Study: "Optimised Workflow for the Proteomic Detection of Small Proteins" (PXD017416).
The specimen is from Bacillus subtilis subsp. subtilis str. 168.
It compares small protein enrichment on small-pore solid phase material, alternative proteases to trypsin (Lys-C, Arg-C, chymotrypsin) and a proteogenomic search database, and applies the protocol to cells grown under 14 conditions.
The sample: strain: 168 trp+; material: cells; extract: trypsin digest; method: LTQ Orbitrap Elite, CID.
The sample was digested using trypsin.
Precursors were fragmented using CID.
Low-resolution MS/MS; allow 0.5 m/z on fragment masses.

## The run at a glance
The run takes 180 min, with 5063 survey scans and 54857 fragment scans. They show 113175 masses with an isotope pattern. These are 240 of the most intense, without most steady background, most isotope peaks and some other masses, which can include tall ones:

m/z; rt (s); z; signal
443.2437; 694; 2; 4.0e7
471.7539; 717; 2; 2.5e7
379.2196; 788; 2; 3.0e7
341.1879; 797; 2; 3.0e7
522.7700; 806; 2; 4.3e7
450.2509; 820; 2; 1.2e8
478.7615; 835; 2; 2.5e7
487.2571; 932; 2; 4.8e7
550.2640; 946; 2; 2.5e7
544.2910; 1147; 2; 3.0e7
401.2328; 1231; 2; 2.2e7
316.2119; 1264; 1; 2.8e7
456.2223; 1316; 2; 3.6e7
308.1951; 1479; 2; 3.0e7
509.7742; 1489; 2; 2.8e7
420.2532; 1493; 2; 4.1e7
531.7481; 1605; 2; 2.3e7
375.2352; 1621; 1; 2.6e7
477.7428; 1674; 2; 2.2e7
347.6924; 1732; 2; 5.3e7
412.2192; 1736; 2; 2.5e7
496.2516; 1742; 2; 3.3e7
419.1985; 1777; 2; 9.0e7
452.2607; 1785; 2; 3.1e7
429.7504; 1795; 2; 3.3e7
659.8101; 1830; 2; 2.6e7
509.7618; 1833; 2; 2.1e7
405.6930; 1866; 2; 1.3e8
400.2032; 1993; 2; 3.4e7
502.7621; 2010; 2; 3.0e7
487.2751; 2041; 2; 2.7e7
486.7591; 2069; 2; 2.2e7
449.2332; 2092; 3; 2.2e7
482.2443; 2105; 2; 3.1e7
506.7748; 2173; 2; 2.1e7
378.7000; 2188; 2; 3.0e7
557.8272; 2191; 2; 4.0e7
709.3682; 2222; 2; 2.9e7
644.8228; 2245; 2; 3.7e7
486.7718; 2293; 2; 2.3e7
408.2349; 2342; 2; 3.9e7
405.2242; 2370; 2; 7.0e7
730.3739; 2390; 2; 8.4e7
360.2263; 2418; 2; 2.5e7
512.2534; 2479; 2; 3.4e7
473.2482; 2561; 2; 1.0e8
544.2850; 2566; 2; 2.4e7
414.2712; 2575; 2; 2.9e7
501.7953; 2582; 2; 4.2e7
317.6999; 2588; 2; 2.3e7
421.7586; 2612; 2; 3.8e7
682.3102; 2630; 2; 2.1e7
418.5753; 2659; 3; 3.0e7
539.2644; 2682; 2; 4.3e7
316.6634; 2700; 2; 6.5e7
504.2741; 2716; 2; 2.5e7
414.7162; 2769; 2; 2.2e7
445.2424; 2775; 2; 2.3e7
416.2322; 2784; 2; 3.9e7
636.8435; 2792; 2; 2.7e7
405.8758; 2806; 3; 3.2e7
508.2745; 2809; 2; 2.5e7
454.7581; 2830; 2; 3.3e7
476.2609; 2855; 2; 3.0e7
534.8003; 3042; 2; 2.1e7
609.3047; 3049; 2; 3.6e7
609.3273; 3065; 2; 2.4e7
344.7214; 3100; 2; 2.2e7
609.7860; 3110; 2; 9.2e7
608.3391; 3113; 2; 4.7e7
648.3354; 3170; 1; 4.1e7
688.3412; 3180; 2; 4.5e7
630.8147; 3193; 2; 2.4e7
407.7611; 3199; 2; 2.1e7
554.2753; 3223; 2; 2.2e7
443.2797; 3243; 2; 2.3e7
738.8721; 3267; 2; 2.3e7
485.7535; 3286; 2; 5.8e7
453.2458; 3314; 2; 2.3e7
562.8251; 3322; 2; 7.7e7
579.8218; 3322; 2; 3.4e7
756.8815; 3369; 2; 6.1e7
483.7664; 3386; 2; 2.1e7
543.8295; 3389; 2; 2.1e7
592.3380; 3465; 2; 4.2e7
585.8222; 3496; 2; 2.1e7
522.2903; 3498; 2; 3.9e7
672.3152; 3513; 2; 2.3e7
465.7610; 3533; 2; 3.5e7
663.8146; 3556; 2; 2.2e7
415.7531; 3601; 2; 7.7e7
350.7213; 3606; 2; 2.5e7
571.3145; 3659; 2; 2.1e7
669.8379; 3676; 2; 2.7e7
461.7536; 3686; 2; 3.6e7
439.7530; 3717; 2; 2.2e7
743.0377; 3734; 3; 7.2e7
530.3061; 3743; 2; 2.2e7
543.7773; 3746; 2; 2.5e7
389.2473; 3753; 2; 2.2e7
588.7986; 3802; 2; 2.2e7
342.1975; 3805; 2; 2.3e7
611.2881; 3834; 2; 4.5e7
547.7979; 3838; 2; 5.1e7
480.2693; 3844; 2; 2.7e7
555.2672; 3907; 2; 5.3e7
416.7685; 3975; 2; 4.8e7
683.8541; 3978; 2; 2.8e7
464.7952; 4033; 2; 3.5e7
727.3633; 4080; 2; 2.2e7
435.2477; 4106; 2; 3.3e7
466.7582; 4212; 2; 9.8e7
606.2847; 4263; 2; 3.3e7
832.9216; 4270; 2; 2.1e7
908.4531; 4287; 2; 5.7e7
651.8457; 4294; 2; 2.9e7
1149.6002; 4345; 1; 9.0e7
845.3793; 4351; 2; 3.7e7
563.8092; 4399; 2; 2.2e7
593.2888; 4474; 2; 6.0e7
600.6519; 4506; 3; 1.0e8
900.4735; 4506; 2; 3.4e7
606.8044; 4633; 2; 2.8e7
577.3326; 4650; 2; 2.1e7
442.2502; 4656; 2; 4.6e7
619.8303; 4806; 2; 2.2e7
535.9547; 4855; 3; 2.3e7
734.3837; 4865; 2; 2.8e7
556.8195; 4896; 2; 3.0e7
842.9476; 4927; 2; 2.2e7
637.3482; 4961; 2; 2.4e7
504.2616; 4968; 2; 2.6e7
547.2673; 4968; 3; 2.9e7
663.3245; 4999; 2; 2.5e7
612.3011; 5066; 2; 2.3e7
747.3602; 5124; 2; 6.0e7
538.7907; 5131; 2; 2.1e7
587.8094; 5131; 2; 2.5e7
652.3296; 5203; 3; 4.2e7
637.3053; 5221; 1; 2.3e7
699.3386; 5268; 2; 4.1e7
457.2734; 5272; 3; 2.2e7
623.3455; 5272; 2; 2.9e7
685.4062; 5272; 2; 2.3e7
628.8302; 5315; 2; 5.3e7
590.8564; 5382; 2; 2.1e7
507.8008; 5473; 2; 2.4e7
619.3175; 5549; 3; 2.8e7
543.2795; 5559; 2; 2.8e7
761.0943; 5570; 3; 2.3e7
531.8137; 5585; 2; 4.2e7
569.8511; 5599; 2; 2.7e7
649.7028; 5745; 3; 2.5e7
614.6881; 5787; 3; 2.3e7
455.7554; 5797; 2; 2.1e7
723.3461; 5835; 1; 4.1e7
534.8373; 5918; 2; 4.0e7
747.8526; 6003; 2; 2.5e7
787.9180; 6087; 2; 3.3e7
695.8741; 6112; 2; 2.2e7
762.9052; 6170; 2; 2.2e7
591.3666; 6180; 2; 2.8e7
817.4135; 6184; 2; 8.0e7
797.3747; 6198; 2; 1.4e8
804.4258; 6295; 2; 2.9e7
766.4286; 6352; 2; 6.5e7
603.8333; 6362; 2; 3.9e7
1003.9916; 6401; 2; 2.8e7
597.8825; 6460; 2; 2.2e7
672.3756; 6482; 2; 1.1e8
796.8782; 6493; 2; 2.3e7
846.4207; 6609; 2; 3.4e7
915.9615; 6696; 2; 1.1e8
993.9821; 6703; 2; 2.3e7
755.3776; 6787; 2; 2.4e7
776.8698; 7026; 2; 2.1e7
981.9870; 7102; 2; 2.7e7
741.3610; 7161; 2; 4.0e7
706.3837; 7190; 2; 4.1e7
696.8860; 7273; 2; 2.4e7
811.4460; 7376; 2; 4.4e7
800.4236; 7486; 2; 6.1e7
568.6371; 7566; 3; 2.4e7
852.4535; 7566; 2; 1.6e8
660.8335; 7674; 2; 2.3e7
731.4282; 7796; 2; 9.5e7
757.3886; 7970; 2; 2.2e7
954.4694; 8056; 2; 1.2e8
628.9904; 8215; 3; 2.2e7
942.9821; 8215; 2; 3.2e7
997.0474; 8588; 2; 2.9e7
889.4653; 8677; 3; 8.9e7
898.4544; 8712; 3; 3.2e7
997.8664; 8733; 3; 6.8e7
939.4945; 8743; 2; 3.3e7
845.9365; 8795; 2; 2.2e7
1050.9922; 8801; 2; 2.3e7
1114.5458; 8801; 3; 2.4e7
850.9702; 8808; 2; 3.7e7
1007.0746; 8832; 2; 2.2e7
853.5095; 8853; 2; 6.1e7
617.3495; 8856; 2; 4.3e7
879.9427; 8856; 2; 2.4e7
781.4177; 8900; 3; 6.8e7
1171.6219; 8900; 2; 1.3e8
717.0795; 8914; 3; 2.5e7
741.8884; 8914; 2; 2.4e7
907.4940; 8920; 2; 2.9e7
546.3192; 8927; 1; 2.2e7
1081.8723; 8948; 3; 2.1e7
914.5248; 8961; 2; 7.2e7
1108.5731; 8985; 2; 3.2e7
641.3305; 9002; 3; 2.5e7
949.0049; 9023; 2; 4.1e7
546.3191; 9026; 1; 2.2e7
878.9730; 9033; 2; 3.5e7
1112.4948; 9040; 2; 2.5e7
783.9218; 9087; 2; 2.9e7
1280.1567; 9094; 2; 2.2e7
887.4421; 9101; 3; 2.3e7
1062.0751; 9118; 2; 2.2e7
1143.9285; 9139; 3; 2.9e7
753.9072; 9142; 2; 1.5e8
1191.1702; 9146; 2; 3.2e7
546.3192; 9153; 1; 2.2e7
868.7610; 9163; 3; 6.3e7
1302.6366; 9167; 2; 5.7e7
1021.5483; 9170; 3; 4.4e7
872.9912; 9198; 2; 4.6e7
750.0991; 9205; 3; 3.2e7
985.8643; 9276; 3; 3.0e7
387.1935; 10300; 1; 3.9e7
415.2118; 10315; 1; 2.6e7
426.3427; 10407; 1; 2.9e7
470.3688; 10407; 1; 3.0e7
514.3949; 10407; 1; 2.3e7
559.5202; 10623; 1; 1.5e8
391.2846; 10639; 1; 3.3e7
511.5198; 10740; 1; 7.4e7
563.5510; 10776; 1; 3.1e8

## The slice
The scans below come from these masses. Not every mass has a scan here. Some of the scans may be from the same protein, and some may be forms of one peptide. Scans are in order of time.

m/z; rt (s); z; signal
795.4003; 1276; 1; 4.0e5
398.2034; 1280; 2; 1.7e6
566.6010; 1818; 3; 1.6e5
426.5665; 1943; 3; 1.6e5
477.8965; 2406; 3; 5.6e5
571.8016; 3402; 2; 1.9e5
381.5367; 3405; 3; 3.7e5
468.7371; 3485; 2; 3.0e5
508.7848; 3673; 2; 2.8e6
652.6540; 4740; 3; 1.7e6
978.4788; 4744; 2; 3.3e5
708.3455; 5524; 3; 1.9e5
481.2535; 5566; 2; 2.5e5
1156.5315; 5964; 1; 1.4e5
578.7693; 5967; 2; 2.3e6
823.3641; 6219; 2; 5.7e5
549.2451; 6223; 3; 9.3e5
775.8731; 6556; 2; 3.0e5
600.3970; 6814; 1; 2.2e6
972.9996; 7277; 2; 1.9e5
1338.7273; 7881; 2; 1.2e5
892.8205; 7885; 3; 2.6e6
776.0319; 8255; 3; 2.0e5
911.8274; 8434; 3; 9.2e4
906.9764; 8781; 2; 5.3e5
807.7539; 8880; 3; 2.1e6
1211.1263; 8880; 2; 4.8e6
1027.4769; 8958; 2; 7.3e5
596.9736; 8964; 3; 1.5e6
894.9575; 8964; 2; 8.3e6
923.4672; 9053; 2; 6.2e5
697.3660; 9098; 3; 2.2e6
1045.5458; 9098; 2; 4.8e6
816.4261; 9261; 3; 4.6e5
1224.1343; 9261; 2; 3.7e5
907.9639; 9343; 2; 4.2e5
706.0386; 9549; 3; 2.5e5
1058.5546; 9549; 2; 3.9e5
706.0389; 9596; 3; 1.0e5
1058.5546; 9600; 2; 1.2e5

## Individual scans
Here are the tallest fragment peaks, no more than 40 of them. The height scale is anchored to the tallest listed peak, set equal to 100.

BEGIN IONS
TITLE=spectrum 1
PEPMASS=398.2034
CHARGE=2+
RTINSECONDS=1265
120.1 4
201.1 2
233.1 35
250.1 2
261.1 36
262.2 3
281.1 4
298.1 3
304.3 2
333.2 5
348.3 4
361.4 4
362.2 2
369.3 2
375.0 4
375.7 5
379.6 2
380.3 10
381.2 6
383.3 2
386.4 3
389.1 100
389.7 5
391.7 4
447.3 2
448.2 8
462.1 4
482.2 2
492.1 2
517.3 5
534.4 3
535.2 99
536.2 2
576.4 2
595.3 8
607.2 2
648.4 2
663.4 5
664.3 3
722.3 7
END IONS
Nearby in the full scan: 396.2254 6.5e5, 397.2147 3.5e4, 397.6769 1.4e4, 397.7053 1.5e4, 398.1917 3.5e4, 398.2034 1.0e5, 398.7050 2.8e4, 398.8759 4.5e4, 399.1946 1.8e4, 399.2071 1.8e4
Fragment ions: y2 262.2, y4 448.2, y5 535.2, y6 648.4, b2 261.1, b3 348.3, b5 534.4, y5-H2O 517.3, a2 233.1, p-H2O^2 389.1, y5 iso1 536.2
Proposed peptide: FLSGESR 99%

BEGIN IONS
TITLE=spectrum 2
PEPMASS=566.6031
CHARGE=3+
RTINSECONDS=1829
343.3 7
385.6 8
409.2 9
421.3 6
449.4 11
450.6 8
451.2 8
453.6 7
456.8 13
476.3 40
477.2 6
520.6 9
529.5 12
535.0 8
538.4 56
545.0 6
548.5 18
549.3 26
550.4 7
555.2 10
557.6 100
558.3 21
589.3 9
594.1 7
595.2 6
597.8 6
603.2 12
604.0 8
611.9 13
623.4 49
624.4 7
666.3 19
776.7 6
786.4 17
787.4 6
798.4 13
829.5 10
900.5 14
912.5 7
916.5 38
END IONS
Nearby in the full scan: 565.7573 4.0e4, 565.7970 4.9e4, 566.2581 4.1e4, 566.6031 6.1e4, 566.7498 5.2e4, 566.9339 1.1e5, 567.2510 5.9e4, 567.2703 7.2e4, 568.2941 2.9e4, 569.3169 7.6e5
Fragment ions: y5 476.3, y6 623.4, y7 786.4, y8 900.5, b7^2 343.3, b8 798.4, b9 912.5, b9^2 456.8, b10^2 538.4, b11^2 611.9, b10-H2O^2 529.5, y5 iso1 477.2, y6 iso1 624.4, y7 iso1 787.4
Proposed peptide: AQSHSSSINYFGSANK 99%

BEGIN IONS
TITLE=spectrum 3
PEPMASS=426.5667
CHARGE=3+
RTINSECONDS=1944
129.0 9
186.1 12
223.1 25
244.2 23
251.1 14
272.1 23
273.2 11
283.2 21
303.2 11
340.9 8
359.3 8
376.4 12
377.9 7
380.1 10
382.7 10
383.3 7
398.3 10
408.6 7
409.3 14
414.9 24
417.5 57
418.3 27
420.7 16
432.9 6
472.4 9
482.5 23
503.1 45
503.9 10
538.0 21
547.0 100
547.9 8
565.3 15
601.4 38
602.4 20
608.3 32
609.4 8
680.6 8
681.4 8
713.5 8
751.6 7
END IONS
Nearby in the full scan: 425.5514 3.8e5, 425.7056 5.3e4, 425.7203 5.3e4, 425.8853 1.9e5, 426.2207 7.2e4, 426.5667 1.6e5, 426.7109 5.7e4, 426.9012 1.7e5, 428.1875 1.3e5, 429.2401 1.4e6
Fragment ions: y2 303.2, y4 565.3, y5^2 340.9, y6 751.6, y6^2 376.4, y7^2 432.9, y8^2 482.5, y9^2 547.0, b2 186.1, b7 713.5, p-H2O^3 420.7
Proposed peptide: GKEVIADFDKR 99%

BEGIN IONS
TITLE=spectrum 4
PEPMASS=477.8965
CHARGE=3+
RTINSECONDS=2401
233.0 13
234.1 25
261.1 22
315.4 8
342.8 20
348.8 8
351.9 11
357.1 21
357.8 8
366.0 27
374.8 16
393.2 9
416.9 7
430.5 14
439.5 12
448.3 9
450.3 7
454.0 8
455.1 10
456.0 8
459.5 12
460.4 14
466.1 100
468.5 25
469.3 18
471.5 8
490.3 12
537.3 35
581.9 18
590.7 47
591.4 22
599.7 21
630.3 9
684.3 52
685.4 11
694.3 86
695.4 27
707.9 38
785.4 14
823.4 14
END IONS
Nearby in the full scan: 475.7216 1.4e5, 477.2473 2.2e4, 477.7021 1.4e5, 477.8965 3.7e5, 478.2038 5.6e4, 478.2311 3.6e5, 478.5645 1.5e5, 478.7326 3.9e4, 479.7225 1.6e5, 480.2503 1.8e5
Fragment ions: y2 234.1, y4 450.3, y5 537.3, y6 684.3, y6^2 342.8, y7 785.4, y7^2 393.2, b6^2 374.8, b7^2 448.3, b10^2 599.7, b5-NH3 630.3, b10-H2O^2 590.7, y6 iso1 685.4
Proposed peptide: QKDQFTFSTDSK 99%

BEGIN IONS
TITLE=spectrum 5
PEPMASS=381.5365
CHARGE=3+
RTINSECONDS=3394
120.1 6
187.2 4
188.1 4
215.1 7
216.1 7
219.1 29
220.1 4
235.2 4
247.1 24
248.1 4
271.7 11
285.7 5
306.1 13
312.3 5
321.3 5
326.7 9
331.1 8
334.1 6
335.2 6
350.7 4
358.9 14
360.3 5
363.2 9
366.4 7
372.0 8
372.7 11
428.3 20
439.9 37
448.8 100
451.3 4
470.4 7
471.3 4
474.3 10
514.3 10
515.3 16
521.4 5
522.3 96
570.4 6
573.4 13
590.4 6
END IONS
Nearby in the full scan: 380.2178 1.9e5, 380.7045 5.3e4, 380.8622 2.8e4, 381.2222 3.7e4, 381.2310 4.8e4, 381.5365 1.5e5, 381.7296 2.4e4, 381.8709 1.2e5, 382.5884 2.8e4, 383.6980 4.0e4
Fragment ions: y2 312.3, y5^2 326.7, y7^2 448.8, y8^2 522.3, b2 247.1, b5 590.4, a2 219.1, y3 or y7-H2O^2 439.9, F immonium 120.1
Proposed peptide: VFEDVIQHR 99%

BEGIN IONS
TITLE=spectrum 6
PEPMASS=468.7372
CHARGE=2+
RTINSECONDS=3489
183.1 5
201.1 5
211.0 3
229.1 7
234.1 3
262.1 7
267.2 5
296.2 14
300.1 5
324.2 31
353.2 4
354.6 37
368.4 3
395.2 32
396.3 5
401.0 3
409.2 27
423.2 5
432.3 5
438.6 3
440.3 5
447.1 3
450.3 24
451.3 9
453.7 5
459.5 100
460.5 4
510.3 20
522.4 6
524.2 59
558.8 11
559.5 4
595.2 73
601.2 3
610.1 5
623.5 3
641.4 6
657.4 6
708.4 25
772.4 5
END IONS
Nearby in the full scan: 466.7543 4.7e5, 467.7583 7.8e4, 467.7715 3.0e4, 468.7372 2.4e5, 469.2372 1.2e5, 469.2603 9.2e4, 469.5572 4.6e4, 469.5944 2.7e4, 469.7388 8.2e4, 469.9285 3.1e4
Fragment ions: y2 262.1, y3 409.2, y4 524.2, y5 595.2, y6 708.4, y6^2 354.6, b2 229.1, b2-H2O 211.0, b3-H2O 324.2, b5-H2O 510.3, b6-H2O 657.4, b7-H2O 772.4, a2 201.1, b4-H2O or y7-H2O^2 395.2, p-H2O^2 459.5
Proposed peptide: EVIADFDK 90%

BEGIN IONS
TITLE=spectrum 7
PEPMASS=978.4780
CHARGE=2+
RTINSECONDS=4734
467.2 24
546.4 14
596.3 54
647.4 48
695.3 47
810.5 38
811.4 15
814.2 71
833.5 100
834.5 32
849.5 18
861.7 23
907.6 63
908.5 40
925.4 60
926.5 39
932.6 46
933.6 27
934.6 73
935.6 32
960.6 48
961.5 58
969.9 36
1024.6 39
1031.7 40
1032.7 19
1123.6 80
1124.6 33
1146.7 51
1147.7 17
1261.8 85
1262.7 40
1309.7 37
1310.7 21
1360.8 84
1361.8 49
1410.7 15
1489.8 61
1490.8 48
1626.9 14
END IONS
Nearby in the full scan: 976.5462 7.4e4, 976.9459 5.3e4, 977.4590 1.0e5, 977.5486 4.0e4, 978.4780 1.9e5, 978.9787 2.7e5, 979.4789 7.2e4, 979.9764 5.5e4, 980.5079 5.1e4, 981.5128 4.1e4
Fragment ions: y6 546.4, y7 647.4, y8 833.5, y9 932.6, y10 1031.7, y11 1146.7, y12 1261.8, y13 1360.8, y14 1489.8, y15 1626.9, y15^2 814.2, y16^2 849.5, b5 467.2, b6 596.3, b7 695.3, b8 810.5, b9 925.4, b10 1024.6, b11 1123.6, b12 1309.7, b13 1410.7, p-H2O^2 969.9, b8 iso1 811.4, y8 iso1 834.5, b9 iso1 926.5, y9 iso1 933.6, y10 iso1 1032.7, b11 iso1 1124.6, y11 iso1 1147.7, y12 iso1 1262.7, b12 iso1 1310.7, y13 iso1 1361.8, y14 iso1 1490.8
Proposed peptide: SGNAHEVDDVVWTTAGGIK 99%

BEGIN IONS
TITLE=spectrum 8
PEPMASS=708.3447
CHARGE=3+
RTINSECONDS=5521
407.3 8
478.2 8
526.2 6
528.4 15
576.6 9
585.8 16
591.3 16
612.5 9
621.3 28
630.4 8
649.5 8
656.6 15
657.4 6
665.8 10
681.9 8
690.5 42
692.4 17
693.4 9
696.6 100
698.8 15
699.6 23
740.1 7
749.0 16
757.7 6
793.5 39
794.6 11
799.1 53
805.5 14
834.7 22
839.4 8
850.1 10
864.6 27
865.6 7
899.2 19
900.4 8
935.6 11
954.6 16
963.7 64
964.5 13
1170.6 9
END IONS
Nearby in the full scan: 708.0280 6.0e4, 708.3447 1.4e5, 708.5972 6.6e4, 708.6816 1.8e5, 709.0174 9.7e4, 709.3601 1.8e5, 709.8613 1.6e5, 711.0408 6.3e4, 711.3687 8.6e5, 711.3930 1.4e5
Fragment ions: y3 407.3, y4 478.2, y5 591.3, y6 692.4, y7 793.5, y8 864.6, y9 935.6, y10^2 526.2, y11^2 576.6, b11^2 630.4, b12^2 665.8, b9-H2O^2 528.4, b10-H2O^2 585.8, b11-H2O^2 621.3, b16-H2O^2 850.1, y6 iso1 693.4, y7 iso1 794.6, y8 iso1 865.6
Proposed peptide: EPTTHQYDTDAATTIAFLK 99%

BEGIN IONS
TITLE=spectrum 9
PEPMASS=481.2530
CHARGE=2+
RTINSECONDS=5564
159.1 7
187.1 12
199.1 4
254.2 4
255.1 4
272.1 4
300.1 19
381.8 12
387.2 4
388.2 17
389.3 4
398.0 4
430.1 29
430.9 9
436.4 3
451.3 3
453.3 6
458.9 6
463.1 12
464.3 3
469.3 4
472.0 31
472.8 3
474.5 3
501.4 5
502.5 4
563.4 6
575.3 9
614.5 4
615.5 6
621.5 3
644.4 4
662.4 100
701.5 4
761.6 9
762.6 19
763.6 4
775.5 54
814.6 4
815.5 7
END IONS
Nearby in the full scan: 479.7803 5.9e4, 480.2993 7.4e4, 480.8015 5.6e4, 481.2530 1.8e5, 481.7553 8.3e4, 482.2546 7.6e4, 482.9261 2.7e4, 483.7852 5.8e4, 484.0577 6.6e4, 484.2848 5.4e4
Fragment ions: y3 389.3, y4 575.3, y5 662.4, y6 775.5, y6^2 388.2, b2 187.1, b3 300.1, b4 387.2, b7 815.5, y5-H2O 644.4, p-H2O^2 472.0
Proposed peptide: DAISWLEK 99%

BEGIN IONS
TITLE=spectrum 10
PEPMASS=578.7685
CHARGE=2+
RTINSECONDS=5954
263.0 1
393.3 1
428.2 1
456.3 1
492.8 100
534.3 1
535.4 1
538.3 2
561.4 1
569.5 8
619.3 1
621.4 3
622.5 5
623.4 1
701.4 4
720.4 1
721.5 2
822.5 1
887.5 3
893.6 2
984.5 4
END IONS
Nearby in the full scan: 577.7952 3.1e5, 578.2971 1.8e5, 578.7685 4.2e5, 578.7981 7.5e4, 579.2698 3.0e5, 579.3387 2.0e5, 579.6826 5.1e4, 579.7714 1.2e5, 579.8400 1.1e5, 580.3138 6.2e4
Fragment ions: y5 701.4, y6 887.5, y7 984.5, y7^2 492.8, b4 456.3, b5 619.3, p-H2O^2 569.5
Proposed peptide: GDPWYDYLK 99%

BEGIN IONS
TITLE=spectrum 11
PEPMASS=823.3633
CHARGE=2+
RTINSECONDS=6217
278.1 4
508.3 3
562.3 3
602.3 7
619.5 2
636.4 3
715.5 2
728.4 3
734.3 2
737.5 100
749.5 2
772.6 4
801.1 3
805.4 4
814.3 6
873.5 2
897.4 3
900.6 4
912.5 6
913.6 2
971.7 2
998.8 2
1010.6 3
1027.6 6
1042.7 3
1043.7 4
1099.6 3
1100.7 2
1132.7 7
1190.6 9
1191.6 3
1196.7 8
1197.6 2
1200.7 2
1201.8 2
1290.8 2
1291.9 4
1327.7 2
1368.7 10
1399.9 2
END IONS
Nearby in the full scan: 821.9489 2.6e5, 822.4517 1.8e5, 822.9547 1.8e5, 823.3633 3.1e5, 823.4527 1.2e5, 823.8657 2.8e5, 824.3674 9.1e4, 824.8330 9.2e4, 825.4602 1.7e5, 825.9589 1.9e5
Fragment ions: y2 278.1, y4 508.3, y5 636.4, y6 749.5, y7 912.5, y8 1027.6, y9 1190.6, y11^2 737.5, b6 734.3, b7 897.4, b11 1368.7, y11-H2O^2 728.4, b5-NH3 602.3, y7 iso1 913.6, y9 iso1 1191.6
Proposed peptide: GDPWYDYLKDDMK 99%

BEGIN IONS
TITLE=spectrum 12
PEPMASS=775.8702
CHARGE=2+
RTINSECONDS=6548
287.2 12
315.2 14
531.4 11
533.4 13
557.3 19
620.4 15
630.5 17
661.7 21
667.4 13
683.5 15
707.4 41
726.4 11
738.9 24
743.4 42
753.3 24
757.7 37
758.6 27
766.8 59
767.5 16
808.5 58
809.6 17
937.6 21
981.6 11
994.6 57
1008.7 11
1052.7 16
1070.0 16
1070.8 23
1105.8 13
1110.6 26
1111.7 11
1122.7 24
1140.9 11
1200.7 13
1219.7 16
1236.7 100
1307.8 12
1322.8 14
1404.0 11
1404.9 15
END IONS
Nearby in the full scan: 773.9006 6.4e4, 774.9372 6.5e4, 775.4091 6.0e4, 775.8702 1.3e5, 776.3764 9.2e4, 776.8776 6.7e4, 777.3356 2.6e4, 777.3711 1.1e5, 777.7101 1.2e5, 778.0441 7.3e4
Fragment ions: y4 533.4, y5 620.4, y6 707.4, y7 808.5, y8 994.6, y9 1122.7, y10 1236.7, y11 1307.8, b2 315.2, b4 557.3, b5 743.4, y10-NH3 1219.7, b5-NH3 726.4, b10-H2O 1200.7, a2 287.2, p-H2O^2 766.8, y7 iso1 809.6
Proposed peptide: (cam)-WANQWTSSSLWK 85% or something else 15%

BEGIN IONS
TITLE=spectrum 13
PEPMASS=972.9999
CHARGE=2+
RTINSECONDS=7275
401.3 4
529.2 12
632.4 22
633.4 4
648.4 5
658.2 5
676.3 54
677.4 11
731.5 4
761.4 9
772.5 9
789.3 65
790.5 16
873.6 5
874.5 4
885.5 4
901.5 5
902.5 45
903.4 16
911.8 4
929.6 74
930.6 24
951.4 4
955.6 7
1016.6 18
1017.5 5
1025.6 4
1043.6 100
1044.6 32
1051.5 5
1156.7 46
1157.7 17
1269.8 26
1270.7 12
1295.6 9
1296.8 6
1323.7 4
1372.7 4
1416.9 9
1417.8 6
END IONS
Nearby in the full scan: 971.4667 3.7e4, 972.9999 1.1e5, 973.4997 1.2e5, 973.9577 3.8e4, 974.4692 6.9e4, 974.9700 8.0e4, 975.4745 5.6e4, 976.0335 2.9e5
Fragment ions: y8 1043.6, y9 1156.7, y10 1269.8, y11 1416.9, b5 676.3, b6 789.3, b7 902.5, y8-H2O 1025.6, b5-H2O 658.2, b6-NH3 772.5, b7-NH3 885.5, a5 648.4, a6 761.4, b4 or y4 529.2, b5 iso1 677.4, b6 iso1 790.5, b7 iso1 903.4, y8 iso1 1044.6, y9 iso1 1157.7, y10 iso1 1270.7, y11 iso1 1417.8
Proposed peptide: (pyro)-QC(cam)KEFLLKWLSEQPR 80% or something else 20%

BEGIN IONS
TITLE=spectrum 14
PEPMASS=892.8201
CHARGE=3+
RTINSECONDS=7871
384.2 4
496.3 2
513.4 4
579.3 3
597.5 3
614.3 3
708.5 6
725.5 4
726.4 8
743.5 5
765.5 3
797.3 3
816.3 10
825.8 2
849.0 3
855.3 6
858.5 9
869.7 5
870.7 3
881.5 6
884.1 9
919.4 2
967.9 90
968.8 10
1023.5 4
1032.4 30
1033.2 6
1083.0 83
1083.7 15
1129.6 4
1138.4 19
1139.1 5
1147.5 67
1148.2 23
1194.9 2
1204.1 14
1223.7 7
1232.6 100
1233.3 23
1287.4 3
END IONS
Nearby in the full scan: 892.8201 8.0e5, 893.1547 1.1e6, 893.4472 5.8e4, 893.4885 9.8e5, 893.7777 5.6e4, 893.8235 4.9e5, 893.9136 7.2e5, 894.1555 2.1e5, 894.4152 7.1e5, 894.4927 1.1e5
Fragment ions: y8 869.7, y17^2 919.4, y18^2 967.9, y19^2 1032.4, y20^2 1083.0, y21^2 1147.5, y22^2 1204.1, y23^2 1232.6, b4 384.2, b5 513.4, b6 614.3, b7 743.5, y21-H2O^2 1138.4, y22-H2O^2 1194.9, b5-NH3 496.3, b6-NH3 597.5, b7-H2O 725.5, b7-NH3 726.4, y23-H2O^3 or y23-NH3^3 816.3, y8 iso1 870.7
Proposed peptide: NVGLETEPNVEAIAELKPDLIIGNK 90%

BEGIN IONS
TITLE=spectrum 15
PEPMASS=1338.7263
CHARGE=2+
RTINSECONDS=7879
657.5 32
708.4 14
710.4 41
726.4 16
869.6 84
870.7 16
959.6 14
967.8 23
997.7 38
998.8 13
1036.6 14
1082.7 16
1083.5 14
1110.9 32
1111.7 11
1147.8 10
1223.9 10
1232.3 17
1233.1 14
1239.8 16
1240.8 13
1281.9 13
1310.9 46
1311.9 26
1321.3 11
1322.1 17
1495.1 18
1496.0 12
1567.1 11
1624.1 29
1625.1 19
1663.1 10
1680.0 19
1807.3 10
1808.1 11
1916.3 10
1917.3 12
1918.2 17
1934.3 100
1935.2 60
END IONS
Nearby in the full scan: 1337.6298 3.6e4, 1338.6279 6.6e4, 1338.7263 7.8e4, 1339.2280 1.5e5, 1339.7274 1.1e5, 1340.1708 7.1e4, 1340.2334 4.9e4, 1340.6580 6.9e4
The same neutral mass as scan 14, at another charge and at about the same time. Shared peaks include that scan's y8, y18^2, y20^2 and y23^2.
Fragment ions: y6 657.5, y8 869.6, y9 997.7, y10 1110.9, y11 1239.8, y12 1310.9, y14 1495.1, y15 1624.1, y18 1934.3, y18^2 967.8, y20^2 1082.7, y23^2 1232.3, y24^2 1281.9, b16 1680.0, b17 1808.1, b7-NH3 726.4, b10-NH3 1036.6, y8 iso1 870.7, y9 iso1 998.8, y10 iso1 1111.7, y11 iso1 1240.8, y12 iso1 1311.9, y14 iso1 1496.0, y15 iso1 1625.1, y18 iso1 1935.2
Proposed peptide: NVGLETEPNVEAIAELKPDLIIGNK 99%

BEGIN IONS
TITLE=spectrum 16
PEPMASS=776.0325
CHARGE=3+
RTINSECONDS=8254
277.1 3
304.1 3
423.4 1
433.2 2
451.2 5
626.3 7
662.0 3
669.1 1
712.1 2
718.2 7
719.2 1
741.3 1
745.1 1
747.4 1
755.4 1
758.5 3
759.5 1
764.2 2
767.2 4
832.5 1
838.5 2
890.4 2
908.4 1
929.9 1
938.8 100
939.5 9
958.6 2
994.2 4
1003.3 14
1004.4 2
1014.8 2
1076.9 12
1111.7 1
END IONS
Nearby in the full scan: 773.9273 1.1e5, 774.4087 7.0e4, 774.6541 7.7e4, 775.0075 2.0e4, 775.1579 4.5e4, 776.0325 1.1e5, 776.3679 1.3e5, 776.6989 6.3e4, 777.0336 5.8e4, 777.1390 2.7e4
Fragment ions: y7 767.2, y12^2 662.0, y17^2 938.8, y17^3 626.3, y18^2 1003.3, b4 451.2, y18-H2O^2 994.2, b3-H2O 304.1, b4-H2O 433.2, y19^2 or b20^2 1076.9
Proposed peptide: SSFEPDDLIYAHIAGMDAFAR 90%

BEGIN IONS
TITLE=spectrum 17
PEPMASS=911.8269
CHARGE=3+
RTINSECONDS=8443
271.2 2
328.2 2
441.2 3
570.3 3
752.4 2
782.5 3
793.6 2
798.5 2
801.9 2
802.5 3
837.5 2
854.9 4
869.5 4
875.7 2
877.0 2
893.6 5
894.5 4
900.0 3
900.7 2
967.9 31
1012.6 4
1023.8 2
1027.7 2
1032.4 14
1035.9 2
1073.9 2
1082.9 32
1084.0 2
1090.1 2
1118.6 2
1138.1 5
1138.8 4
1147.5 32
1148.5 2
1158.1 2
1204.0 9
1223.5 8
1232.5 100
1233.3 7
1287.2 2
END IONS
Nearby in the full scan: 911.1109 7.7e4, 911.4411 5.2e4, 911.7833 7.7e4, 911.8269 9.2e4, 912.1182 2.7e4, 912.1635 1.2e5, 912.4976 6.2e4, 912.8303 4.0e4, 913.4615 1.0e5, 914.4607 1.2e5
Fragment ions: y18^2 967.9, y19^2 1032.4, y20^2 1082.9, y21^2 1147.5, y22^2 1204.0, y23^2 1232.5, y24^3 854.9, b2 271.2, b3 328.2, b4 441.2, b5 570.3, y21-H2O^2 1138.1
Proposed peptide: (cam)-NVGLETEPNVEAIAELKPDLIIGNK 35% or something else 65%

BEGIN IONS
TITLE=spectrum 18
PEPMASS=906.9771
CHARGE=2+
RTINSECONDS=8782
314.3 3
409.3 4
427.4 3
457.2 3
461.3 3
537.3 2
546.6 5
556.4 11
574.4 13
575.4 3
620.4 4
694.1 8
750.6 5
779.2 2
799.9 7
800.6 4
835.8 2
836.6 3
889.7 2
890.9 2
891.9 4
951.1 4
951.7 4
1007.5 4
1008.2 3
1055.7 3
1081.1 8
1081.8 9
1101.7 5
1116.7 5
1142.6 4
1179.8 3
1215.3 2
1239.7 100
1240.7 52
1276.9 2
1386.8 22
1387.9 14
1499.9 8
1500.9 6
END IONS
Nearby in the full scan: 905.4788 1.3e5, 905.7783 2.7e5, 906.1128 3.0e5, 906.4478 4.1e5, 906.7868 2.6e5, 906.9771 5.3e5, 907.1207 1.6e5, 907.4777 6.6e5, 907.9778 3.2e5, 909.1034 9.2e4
Fragment ions: y4 537.3, y8 1055.7, y9 1142.6, y10 1239.7, y10^2 620.4, y11 1386.8, y11^2 694.1, y12 1499.9, y12^2 750.6, y13^2 799.9, b3 314.3, b4 427.4, b5 574.4, b11 1276.9, b4-H2O 409.3, b5-H2O 556.4, a5 546.6, b5 iso1 575.4, y10 iso1 1240.7, y11 iso1 1387.9, y12 iso1 1500.9
Proposed peptide: TLVLFPSFEELNEFK 99%

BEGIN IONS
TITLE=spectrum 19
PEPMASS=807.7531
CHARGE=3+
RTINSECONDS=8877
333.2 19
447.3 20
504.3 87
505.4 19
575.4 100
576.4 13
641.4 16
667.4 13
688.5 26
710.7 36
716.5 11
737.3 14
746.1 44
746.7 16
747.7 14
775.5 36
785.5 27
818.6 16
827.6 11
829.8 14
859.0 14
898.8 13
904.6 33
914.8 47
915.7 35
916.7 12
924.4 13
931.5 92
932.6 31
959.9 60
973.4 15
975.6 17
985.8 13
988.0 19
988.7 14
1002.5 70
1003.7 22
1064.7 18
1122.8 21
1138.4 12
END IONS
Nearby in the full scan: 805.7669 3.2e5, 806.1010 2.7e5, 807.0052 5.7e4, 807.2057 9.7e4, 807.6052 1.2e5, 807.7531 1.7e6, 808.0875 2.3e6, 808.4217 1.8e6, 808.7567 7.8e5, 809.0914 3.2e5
Fragment ions: y2 333.2, y3 447.3, y4 504.3, y5 575.4, y6 688.5, y7 775.5, y8 904.6, y9 975.6, y10 1122.8, y13^2 710.7, y14^2 746.1, b7 818.6, b8 931.5, b9 1002.5, b17^2 924.4, b18^2 959.9, b19^2 988.0, b21^2 1138.4, b12-H2O^2 641.4, y4 iso1 505.4, y5 iso1 576.4, b8 iso1 932.6, b9 iso1 1003.7
Proposed peptide: IYDQLNAIAPTVFAESLAGNWK 99%

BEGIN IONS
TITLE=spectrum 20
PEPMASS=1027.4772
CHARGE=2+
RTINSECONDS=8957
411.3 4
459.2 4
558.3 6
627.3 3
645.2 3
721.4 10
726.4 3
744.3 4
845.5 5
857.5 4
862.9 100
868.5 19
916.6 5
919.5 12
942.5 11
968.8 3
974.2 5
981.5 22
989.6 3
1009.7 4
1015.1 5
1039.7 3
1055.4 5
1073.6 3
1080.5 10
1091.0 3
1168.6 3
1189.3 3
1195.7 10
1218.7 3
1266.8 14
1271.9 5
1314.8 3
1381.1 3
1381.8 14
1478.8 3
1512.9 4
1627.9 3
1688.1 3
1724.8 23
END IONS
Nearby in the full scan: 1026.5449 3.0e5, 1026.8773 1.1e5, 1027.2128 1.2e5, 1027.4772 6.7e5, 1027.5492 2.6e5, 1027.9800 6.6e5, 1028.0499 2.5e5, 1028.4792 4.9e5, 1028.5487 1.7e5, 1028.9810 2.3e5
Fragment ions: y3 411.3, y4 558.3, y5 721.4, y6 868.5, y7 981.5, y8 1080.5, y9 1195.7, y10 1266.8, y11 1381.8, y12 1512.9, y13 1627.9, y14 1724.8, y14^2 862.9, y15^2 919.5, b10 1073.6, b10-H2O 1055.4, b11-H2O 1168.6, b13-H2O 1478.8, a6 645.2
Proposed peptide: ESIPDMDADVLFYFTYK 99%

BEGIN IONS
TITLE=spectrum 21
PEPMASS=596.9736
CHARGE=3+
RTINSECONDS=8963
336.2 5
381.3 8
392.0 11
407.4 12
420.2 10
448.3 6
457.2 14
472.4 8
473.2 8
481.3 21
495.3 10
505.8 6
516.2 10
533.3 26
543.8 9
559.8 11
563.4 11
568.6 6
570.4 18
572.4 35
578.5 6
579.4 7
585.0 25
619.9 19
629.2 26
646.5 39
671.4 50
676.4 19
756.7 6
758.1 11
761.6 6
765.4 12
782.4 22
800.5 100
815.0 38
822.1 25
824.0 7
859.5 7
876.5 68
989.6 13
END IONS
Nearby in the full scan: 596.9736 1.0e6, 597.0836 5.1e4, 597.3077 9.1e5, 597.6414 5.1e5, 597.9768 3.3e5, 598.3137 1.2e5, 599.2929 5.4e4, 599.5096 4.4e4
Fragment ions: y3 407.4, y4 570.4, y5 671.4, y5^2 336.2, y6 800.5, y7^2 457.2, y9^2 572.4, y10^2 629.2, y13^2 824.0, b4 420.2, b5 533.3, b6 646.5, b7 761.6, b7^2 381.3, b8 876.5, b9 989.6, b9^2 495.3, b10^2 559.8, b13^2 765.4, b14^2 822.1, y6-H2O 782.4, y8-H2O^2 505.8, y9-H2O^2 563.4, y10-H2O^2 619.9, y12-H2O^2 758.1, y13-H2O^2 815.0, b5-NH3 516.2, b13-H2O^2 756.7
Proposed peptide: AANYLLDDIETYFLK 99%

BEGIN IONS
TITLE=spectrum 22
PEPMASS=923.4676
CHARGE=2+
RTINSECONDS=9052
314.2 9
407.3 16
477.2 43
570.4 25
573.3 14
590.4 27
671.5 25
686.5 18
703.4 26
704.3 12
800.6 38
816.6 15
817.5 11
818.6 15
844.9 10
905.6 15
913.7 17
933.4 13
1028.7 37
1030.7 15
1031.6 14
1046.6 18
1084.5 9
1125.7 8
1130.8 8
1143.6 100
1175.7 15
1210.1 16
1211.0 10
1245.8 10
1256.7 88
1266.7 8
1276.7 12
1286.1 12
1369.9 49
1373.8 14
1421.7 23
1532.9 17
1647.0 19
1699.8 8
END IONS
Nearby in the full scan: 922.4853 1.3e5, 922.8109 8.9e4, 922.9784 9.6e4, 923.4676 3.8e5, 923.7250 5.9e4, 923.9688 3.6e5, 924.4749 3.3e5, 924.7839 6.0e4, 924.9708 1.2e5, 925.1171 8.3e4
Compared with scan 21, the neutral mass is about 57.02 Da heavier. The peaks in common include that scan's y3, y4, y5 and y6. Moved by the same mass: that scan's b4 to 477.2, b5 to 590.4, b6 to 703.4, b7 to 818.6, b8 to 933.4.
Fragment ions: y3 407.3, y4 570.4, y5 671.5, y6 800.6, y7 913.7, y8 1028.7, y9 1143.6, y10 1256.7, y11 1369.9, y12 1532.9, y13 1647.0, b3 314.2, b4 477.2, b5 590.4, b6 703.4, b7 818.6, b8 933.4, b9 1046.6, b10 1175.7, b11 1276.7, b14 1699.8, y9-H2O 1125.7, b5-NH3 573.3, b6-NH3 686.5, b12-H2O 1421.7, b6 iso1 704.3
Proposed peptide: (cam)-AANYLLDDIETYFLK 70% or something else 30%

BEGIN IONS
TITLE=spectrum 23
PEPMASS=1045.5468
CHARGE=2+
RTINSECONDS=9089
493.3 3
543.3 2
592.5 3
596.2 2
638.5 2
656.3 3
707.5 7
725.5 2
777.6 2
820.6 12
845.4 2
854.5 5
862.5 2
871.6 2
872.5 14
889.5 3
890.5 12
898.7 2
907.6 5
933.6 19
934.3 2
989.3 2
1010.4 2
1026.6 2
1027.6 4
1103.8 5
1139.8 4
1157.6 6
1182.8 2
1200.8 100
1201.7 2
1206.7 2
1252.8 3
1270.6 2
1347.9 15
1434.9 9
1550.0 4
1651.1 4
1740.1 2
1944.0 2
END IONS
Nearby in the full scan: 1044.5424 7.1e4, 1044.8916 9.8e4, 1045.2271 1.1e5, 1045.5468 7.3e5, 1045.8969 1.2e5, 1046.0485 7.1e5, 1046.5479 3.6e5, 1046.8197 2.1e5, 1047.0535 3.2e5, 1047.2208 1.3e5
Fragment ions: y5 592.5, y6 707.5, y7 820.6, y8 933.6, y10 1103.8, y11 1200.8, y12 1347.9, y13 1434.9, y14 1550.0, y15 1651.1, y16^2 907.6, b5 656.3, b7 890.5, b10 1157.6, b15 1740.1, b17 1944.0, y11-H2O 1182.8, b5-H2O 638.5, b6-H2O 725.5, b7-H2O 872.5, b9-H2O 1026.6, b9-NH3 1027.6, b10-H2O 1139.8, b11-H2O 1252.8, a7 862.5, y11 iso1 1201.7
Proposed peptide: IYYTDSFPGIILDQLGFK 99%

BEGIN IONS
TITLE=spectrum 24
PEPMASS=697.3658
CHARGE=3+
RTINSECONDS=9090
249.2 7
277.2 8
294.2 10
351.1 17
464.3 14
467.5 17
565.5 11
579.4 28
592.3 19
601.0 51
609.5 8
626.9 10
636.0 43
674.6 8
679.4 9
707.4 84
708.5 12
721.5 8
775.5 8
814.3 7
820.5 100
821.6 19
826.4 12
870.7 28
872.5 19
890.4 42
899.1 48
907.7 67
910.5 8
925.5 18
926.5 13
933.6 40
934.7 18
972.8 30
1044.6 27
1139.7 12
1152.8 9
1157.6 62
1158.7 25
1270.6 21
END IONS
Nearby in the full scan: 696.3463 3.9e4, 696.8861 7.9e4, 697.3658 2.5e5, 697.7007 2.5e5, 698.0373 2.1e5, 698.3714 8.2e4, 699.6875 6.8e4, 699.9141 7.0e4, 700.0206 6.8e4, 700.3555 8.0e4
The same neutral mass as scan 23, in a different charge state and at about the same time. Recurring here: that scan's b7, b10, y5, y6, y7, y8 and y16^2.
Fragment ions: y2 294.2, y3 351.1, y4 464.3, y5 592.3, y6 707.4, y7 820.5, y8 933.6, y8^2 467.5, y11^2 601.0, y12^2 674.6, y14^2 775.5, y15^2 826.4, y16^2 907.7, b7 890.4, b9 1044.6, b10 1157.6, b10^2 579.4, b11 1270.6, b11^2 636.0, b14^2 814.3, b15^2 870.7, b16^2 899.1, b17^2 972.8, b7-H2O 872.5, b11-H2O^2 626.9, a2 249.2, y6 iso1 708.5, y7 iso1 821.6, y8 iso1 934.7, b10 iso1 1158.7
Proposed peptide: IYYTDSFPGIILDQLGFK 99%

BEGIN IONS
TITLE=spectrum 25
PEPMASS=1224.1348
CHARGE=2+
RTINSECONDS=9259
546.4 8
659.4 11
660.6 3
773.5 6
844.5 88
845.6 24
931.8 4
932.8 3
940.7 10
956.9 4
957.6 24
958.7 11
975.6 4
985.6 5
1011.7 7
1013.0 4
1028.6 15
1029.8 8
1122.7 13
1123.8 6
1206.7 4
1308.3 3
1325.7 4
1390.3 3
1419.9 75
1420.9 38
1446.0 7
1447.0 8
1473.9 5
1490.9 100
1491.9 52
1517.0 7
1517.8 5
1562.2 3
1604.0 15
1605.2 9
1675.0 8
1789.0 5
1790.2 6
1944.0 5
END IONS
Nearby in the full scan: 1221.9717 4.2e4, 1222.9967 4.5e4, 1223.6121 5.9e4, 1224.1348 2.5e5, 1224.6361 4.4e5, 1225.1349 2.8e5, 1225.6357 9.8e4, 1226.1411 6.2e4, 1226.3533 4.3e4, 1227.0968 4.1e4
Fragment ions: y9 975.6, y10 1122.7, y13 1419.9, y14 1490.9, y15 1604.0, y16 1675.0, y17 1789.0, b4 546.4, b5 659.4, b6 773.5, b7 844.5, b8 957.6, b9 1028.6, b12 1325.7, y14-NH3 1473.9, b8-NH3 940.7, b9-NH3 1011.7, b5 iso1 660.6, b7 iso1 845.6, b8 iso1 958.7, b9 iso1 1029.8, y10 iso1 1123.8, y13 iso1 1420.9, y14 iso1 1491.9, y15 iso1 1605.2
Proposed peptide: (+26)-IYDQLNAIAPTVFAESLAGNWK 40% or something else 60%

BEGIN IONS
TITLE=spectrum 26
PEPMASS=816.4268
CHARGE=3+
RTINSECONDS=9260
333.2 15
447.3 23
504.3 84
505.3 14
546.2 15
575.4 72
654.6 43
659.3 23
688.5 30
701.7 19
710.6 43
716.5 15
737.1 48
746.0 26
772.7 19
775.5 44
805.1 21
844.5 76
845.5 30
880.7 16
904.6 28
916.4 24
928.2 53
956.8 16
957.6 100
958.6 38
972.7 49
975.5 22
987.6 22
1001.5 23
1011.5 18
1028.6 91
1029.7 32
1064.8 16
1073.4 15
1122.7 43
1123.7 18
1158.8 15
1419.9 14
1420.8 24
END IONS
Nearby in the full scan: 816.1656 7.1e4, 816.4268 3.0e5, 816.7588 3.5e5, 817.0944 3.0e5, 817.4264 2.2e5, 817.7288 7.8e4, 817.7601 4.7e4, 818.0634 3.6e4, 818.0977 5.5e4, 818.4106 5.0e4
Compared with scan 19, the neutral mass is about 26.02 Da heavier. Recurring here: that scan's y5, y6, y7, y8, y9, y10, y13^2 and y14^2. Moved by the same mass, divided by the ion's charge: that scan's b7 to 844.5, b8 to 957.6, b9 to 1028.6, b18^2 to 972.7, b19^2 to 1001.5.
Fragment ions: y2 333.2, y3 447.3, y4 504.3, y5 575.4, y6 688.5, y7 775.5, y8 904.6, y9 975.5, y10 1122.7, y13 1419.9, y13^2 710.6, y14^2 746.0, y20^2 1073.4, b4 546.2, b5 659.3, b7 844.5, b8 957.6, b9 1028.6, b13^2 737.1, b14^2 772.7, b16^2 880.7, b18^2 972.7, b19^2 1001.5, y13-H2O^2 701.7, b9-NH3 1011.5, b12-H2O^2 654.6, b17-H2O^2 928.2, y4 iso1 505.3, b7 iso1 845.5, b8 iso1 958.6, b9 iso1 1029.7, y10 iso1 1123.7
Proposed peptide: (+26)-IYDQLNAIAPTVFAESLAGNWK 80% or something else 20%

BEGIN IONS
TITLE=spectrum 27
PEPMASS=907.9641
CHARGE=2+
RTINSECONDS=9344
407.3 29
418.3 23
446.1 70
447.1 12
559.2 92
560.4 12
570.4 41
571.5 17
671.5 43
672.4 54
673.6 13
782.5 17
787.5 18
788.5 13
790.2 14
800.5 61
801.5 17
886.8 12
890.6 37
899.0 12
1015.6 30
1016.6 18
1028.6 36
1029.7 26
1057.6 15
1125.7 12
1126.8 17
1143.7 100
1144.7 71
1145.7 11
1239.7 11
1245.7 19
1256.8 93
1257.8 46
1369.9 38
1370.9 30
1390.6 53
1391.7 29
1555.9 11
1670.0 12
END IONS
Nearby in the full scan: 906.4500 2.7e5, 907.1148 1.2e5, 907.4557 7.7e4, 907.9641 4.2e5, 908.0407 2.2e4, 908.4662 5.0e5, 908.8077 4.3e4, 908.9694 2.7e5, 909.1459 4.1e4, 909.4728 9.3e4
Against scan 21, this peptide measures about 26.01 Da heavier. Recurring here: scan 21's y3, y4, y5 and y6. Shifted by that mass: that scan's b4 to 446.1, b5 to 559.2, b6 to 672.4, b7 to 787.5, b9 to 1015.6.
Fragment ions: y3 407.3, y4 570.4, y5 671.5, y6 800.5, y8 1028.6, y9 1143.7, y10 1256.8, y11 1369.9, b4 446.1, b5 559.2, b6 672.4, b7 787.5, b9 1015.6, b11 1245.7, b13 1555.9, y6-H2O 782.5, y9-H2O 1125.7, y10-NH3 1239.7, a4 418.3, b10-H2O or y9-NH3 1126.8, p-H2O^2 899.0, b4 iso1 447.1, b5 iso1 560.4, y4 iso1 571.5, b6 iso1 673.6, y6 iso1 801.5, b9 iso1 1016.6, y8 iso1 1029.7, y10 iso1 1257.8, y11 iso1 1370.9
Proposed peptide: (+26)-AANYLLDDIETYFLK 85% or something else 15%

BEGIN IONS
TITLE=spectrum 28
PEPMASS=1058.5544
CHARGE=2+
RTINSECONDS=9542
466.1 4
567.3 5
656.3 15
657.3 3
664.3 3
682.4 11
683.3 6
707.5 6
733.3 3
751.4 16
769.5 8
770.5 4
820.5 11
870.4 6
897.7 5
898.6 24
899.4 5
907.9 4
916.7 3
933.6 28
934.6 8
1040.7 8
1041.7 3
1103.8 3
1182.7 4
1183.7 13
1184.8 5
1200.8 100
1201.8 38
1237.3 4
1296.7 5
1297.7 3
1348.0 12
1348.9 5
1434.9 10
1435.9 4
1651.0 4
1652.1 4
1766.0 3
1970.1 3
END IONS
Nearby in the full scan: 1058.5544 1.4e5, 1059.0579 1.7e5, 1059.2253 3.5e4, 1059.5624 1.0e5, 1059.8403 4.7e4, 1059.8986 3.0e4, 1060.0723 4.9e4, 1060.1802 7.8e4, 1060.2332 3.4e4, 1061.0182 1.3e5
Relative to scan 23, the neutral mass is about 26.02 Da heavier. Recurring here: scan 23's y6, y7, y8, y10, y11, y12, y13 and y15. Moved by the same mass: scan 23's b5 to 682.4, b10 to 1183.7, b15 to 1766.0, b17 to 1970.1.
Fragment ions: y6 707.5, y7 820.5, y8 933.6, y10 1103.8, y11 1200.8, y12 1348.0, y13 1434.9, y15 1651.0, b4 567.3, b5 682.4, b6 769.5, b10 1183.7, b11 1296.7, b15 1766.0, b17 1970.1, y11-H2O 1182.7, b5-H2O 664.3, b6-H2O 751.4, b7-H2O or y16-H2O^2 898.6, b5 iso1 683.3, b6 iso1 770.5, y8 iso1 934.6, b10 iso1 1184.8, y11 iso1 1201.8, b11 iso1 1297.7, y12 iso1 1348.9, y13 iso1 1435.9, y15 iso1 1652.1
Proposed peptide: (+26)-IYYTDSFPGIILDQLGFK 85% or something else 15%

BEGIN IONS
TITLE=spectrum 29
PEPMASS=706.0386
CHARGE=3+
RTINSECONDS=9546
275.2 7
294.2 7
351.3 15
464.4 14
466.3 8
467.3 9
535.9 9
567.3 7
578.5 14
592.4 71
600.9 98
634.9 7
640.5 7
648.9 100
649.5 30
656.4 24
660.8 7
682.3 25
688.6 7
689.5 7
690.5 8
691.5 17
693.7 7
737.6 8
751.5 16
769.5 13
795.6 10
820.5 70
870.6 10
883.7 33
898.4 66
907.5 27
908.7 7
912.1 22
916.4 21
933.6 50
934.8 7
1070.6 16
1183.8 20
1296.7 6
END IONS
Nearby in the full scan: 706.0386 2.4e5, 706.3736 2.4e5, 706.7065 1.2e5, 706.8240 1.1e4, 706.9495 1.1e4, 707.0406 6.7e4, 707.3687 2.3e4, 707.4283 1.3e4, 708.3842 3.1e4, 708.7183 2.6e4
Same neutral mass as scan 28, in a different charge state and at about the same time. Recurring here: that scan's b4, b5, b6, b11, y7 and y8.
Fragment ions: y2 294.2, y3 351.3, y4 464.4, y5 592.4, y7 820.5, y8 933.6, y8^2 467.3, y11^2 600.9, y16^2 907.5, b3 466.3, b4 567.3, b5 682.3, b6 769.5, b7 916.4, b9 1070.6, b9^2 535.9, b11 1296.7, b11^2 648.9, b15^2 883.7, b16^2 912.1, y6-NH3 690.5, b6-H2O 751.5, b7-H2O 898.4, a2 275.2, y11-NH3 or b10 1183.8, y8 iso1 934.8
Proposed peptide: (+26)-IYYTDSFPGIILDQLGFK 90%

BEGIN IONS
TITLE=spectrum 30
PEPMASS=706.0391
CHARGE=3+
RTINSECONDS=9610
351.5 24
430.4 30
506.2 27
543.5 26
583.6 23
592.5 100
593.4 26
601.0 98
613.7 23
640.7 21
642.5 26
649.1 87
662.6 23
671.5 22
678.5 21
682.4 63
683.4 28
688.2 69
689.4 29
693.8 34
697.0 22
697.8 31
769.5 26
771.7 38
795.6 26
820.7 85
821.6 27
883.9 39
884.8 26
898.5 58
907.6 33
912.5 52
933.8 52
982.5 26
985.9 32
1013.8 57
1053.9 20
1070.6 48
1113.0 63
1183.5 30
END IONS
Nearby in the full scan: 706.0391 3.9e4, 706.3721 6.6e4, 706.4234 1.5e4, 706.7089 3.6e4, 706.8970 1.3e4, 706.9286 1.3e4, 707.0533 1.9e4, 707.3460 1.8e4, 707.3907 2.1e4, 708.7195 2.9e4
The same neutral mass as scan 28, in a different charge state. Shared peaks include that scan's b5, b6, b10, y7 and y8.
Fragment ions: y3 351.5, y5 592.5, y7 820.7, y8 933.8, y11^2 601.0, y16^2 907.6, b5 682.4, b6 769.5, b8 1013.8, b9 1070.6, b10 1183.5, b11^2 649.1, b15^2 883.9, b17^2 985.9, y10-H2O^2 543.5, b10-H2O^2 583.6, y5 iso1 593.4, b5 iso1 683.4, y7 iso1 821.6
Proposed peptide: (+26)-IYYTDSFPGIILDQLGFK 90%

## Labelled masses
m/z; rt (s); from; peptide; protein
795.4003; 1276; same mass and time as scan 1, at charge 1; FLSGESR; yfiY
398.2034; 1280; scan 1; FLSGESR; yfiY
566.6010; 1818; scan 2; AQSHSSSINYFGSANK; xylA
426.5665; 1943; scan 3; GKEVIADFDKR; yfiY
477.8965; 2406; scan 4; QKDQFTFSTDSK; yfiY
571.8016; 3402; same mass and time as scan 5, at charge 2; VFEDVIQHR; xylA
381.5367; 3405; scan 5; VFEDVIQHR; xylA
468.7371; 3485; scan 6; EVIADFDK; yfiY
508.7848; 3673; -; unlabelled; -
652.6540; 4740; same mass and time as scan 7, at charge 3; SGNAHEVDDVVWTTAGGIK; yfiY
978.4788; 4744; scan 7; SGNAHEVDDVVWTTAGGIK; yfiY
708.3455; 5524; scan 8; EPTTHQYDTDAATTIAFLK; xylA
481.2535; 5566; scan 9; DAISWLEK; ypvA
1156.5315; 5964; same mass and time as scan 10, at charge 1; GDPWYDYLK; yfiY
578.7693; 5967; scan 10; GDPWYDYLK; yfiY
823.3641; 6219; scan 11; GDPWYDYLKDDMK; yfiY
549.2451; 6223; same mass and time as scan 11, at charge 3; GDPWYDYLKDDMK; yfiY
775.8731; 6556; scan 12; (cam)-WANQWTSSSLWK; yfiY
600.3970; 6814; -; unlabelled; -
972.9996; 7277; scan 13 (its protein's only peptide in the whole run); (pyro)-QC(cam)KEFLLKWLSEQPR (uncertain); Group-specific protein (A0AC61YZT6), if the peptide is right (rests on one peptide)
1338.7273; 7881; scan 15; NVGLETEPNVEAIAELKPDLIIGNK; yfiY
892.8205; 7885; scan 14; NVGLETEPNVEAIAELKPDLIIGNK; yfiY
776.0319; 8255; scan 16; SSFEPDDLIYAHIAGMDAFAR; xylA
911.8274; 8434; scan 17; (cam)-NVGLETEPNVEAIAELKPDLIIGNK (only a guess); yfiY, if the peptide is right
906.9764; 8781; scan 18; TLVLFPSFEELNEFK; ypvA
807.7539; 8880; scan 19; IYDQLNAIAPTVFAESLAGNWK; yfiY
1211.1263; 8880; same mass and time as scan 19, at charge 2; IYDQLNAIAPTVFAESLAGNWK; yfiY
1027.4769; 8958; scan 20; ESIPDMDADVLFYFTYK; yfiY
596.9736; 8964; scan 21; AANYLLDDIETYFLK; yfiY
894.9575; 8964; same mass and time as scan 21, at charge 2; AANYLLDDIETYFLK; yfiY
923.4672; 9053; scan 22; (cam)-AANYLLDDIETYFLK (uncertain); yfiY, if the peptide is right
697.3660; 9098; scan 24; IYYTDSFPGIILDQLGFK; yfiY
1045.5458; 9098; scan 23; IYYTDSFPGIILDQLGFK; yfiY
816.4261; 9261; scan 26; (+26)-IYDQLNAIAPTVFAESLAGNWK (uncertain); yfiY, if the peptide is right
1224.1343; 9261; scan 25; (+26)-IYDQLNAIAPTVFAESLAGNWK (only a guess); yfiY, if the peptide is right
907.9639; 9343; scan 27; (+26)-AANYLLDDIETYFLK; yfiY
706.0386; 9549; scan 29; (+26)-IYYTDSFPGIILDQLGFK; yfiY
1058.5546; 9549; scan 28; (+26)-IYYTDSFPGIILDQLGFK; yfiY
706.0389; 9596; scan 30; (+26)-IYYTDSFPGIILDQLGFK; yfiY
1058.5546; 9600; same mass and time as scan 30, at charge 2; (+26)-IYYTDSFPGIILDQLGFK; yfiY

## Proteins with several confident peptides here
- Scans 1, 3, 4, 6, 7, 10, 11, 12, 14, 15, 19, 20, 21, 23, 24, 27, 28, 29 and 30: 13 peptides of Probable siderophore-binding lipoprotein YfiY (yfiY, O31567). These scans cover residues 84-96, 100-124, 130-151, 167-177, 198-222, 234-262, 272-283 and 290-323 of its 325 residues. Scans 17, 22, 25 and 26 may belong here too.
- Scans 2, 5, 8 and 16: 4 peptides of Xylose isomerase (xylA, P0CI80). These scans cover residues 2-17, 243-261, 351-371 and 384-392 of its 445 residues.
- Scans 9 and 18: 2 peptides of Probable ATP-dependent helicase YpvA (ypvA, P50831). These scans cover residues 386-393 and 492-506 of its 641 residues.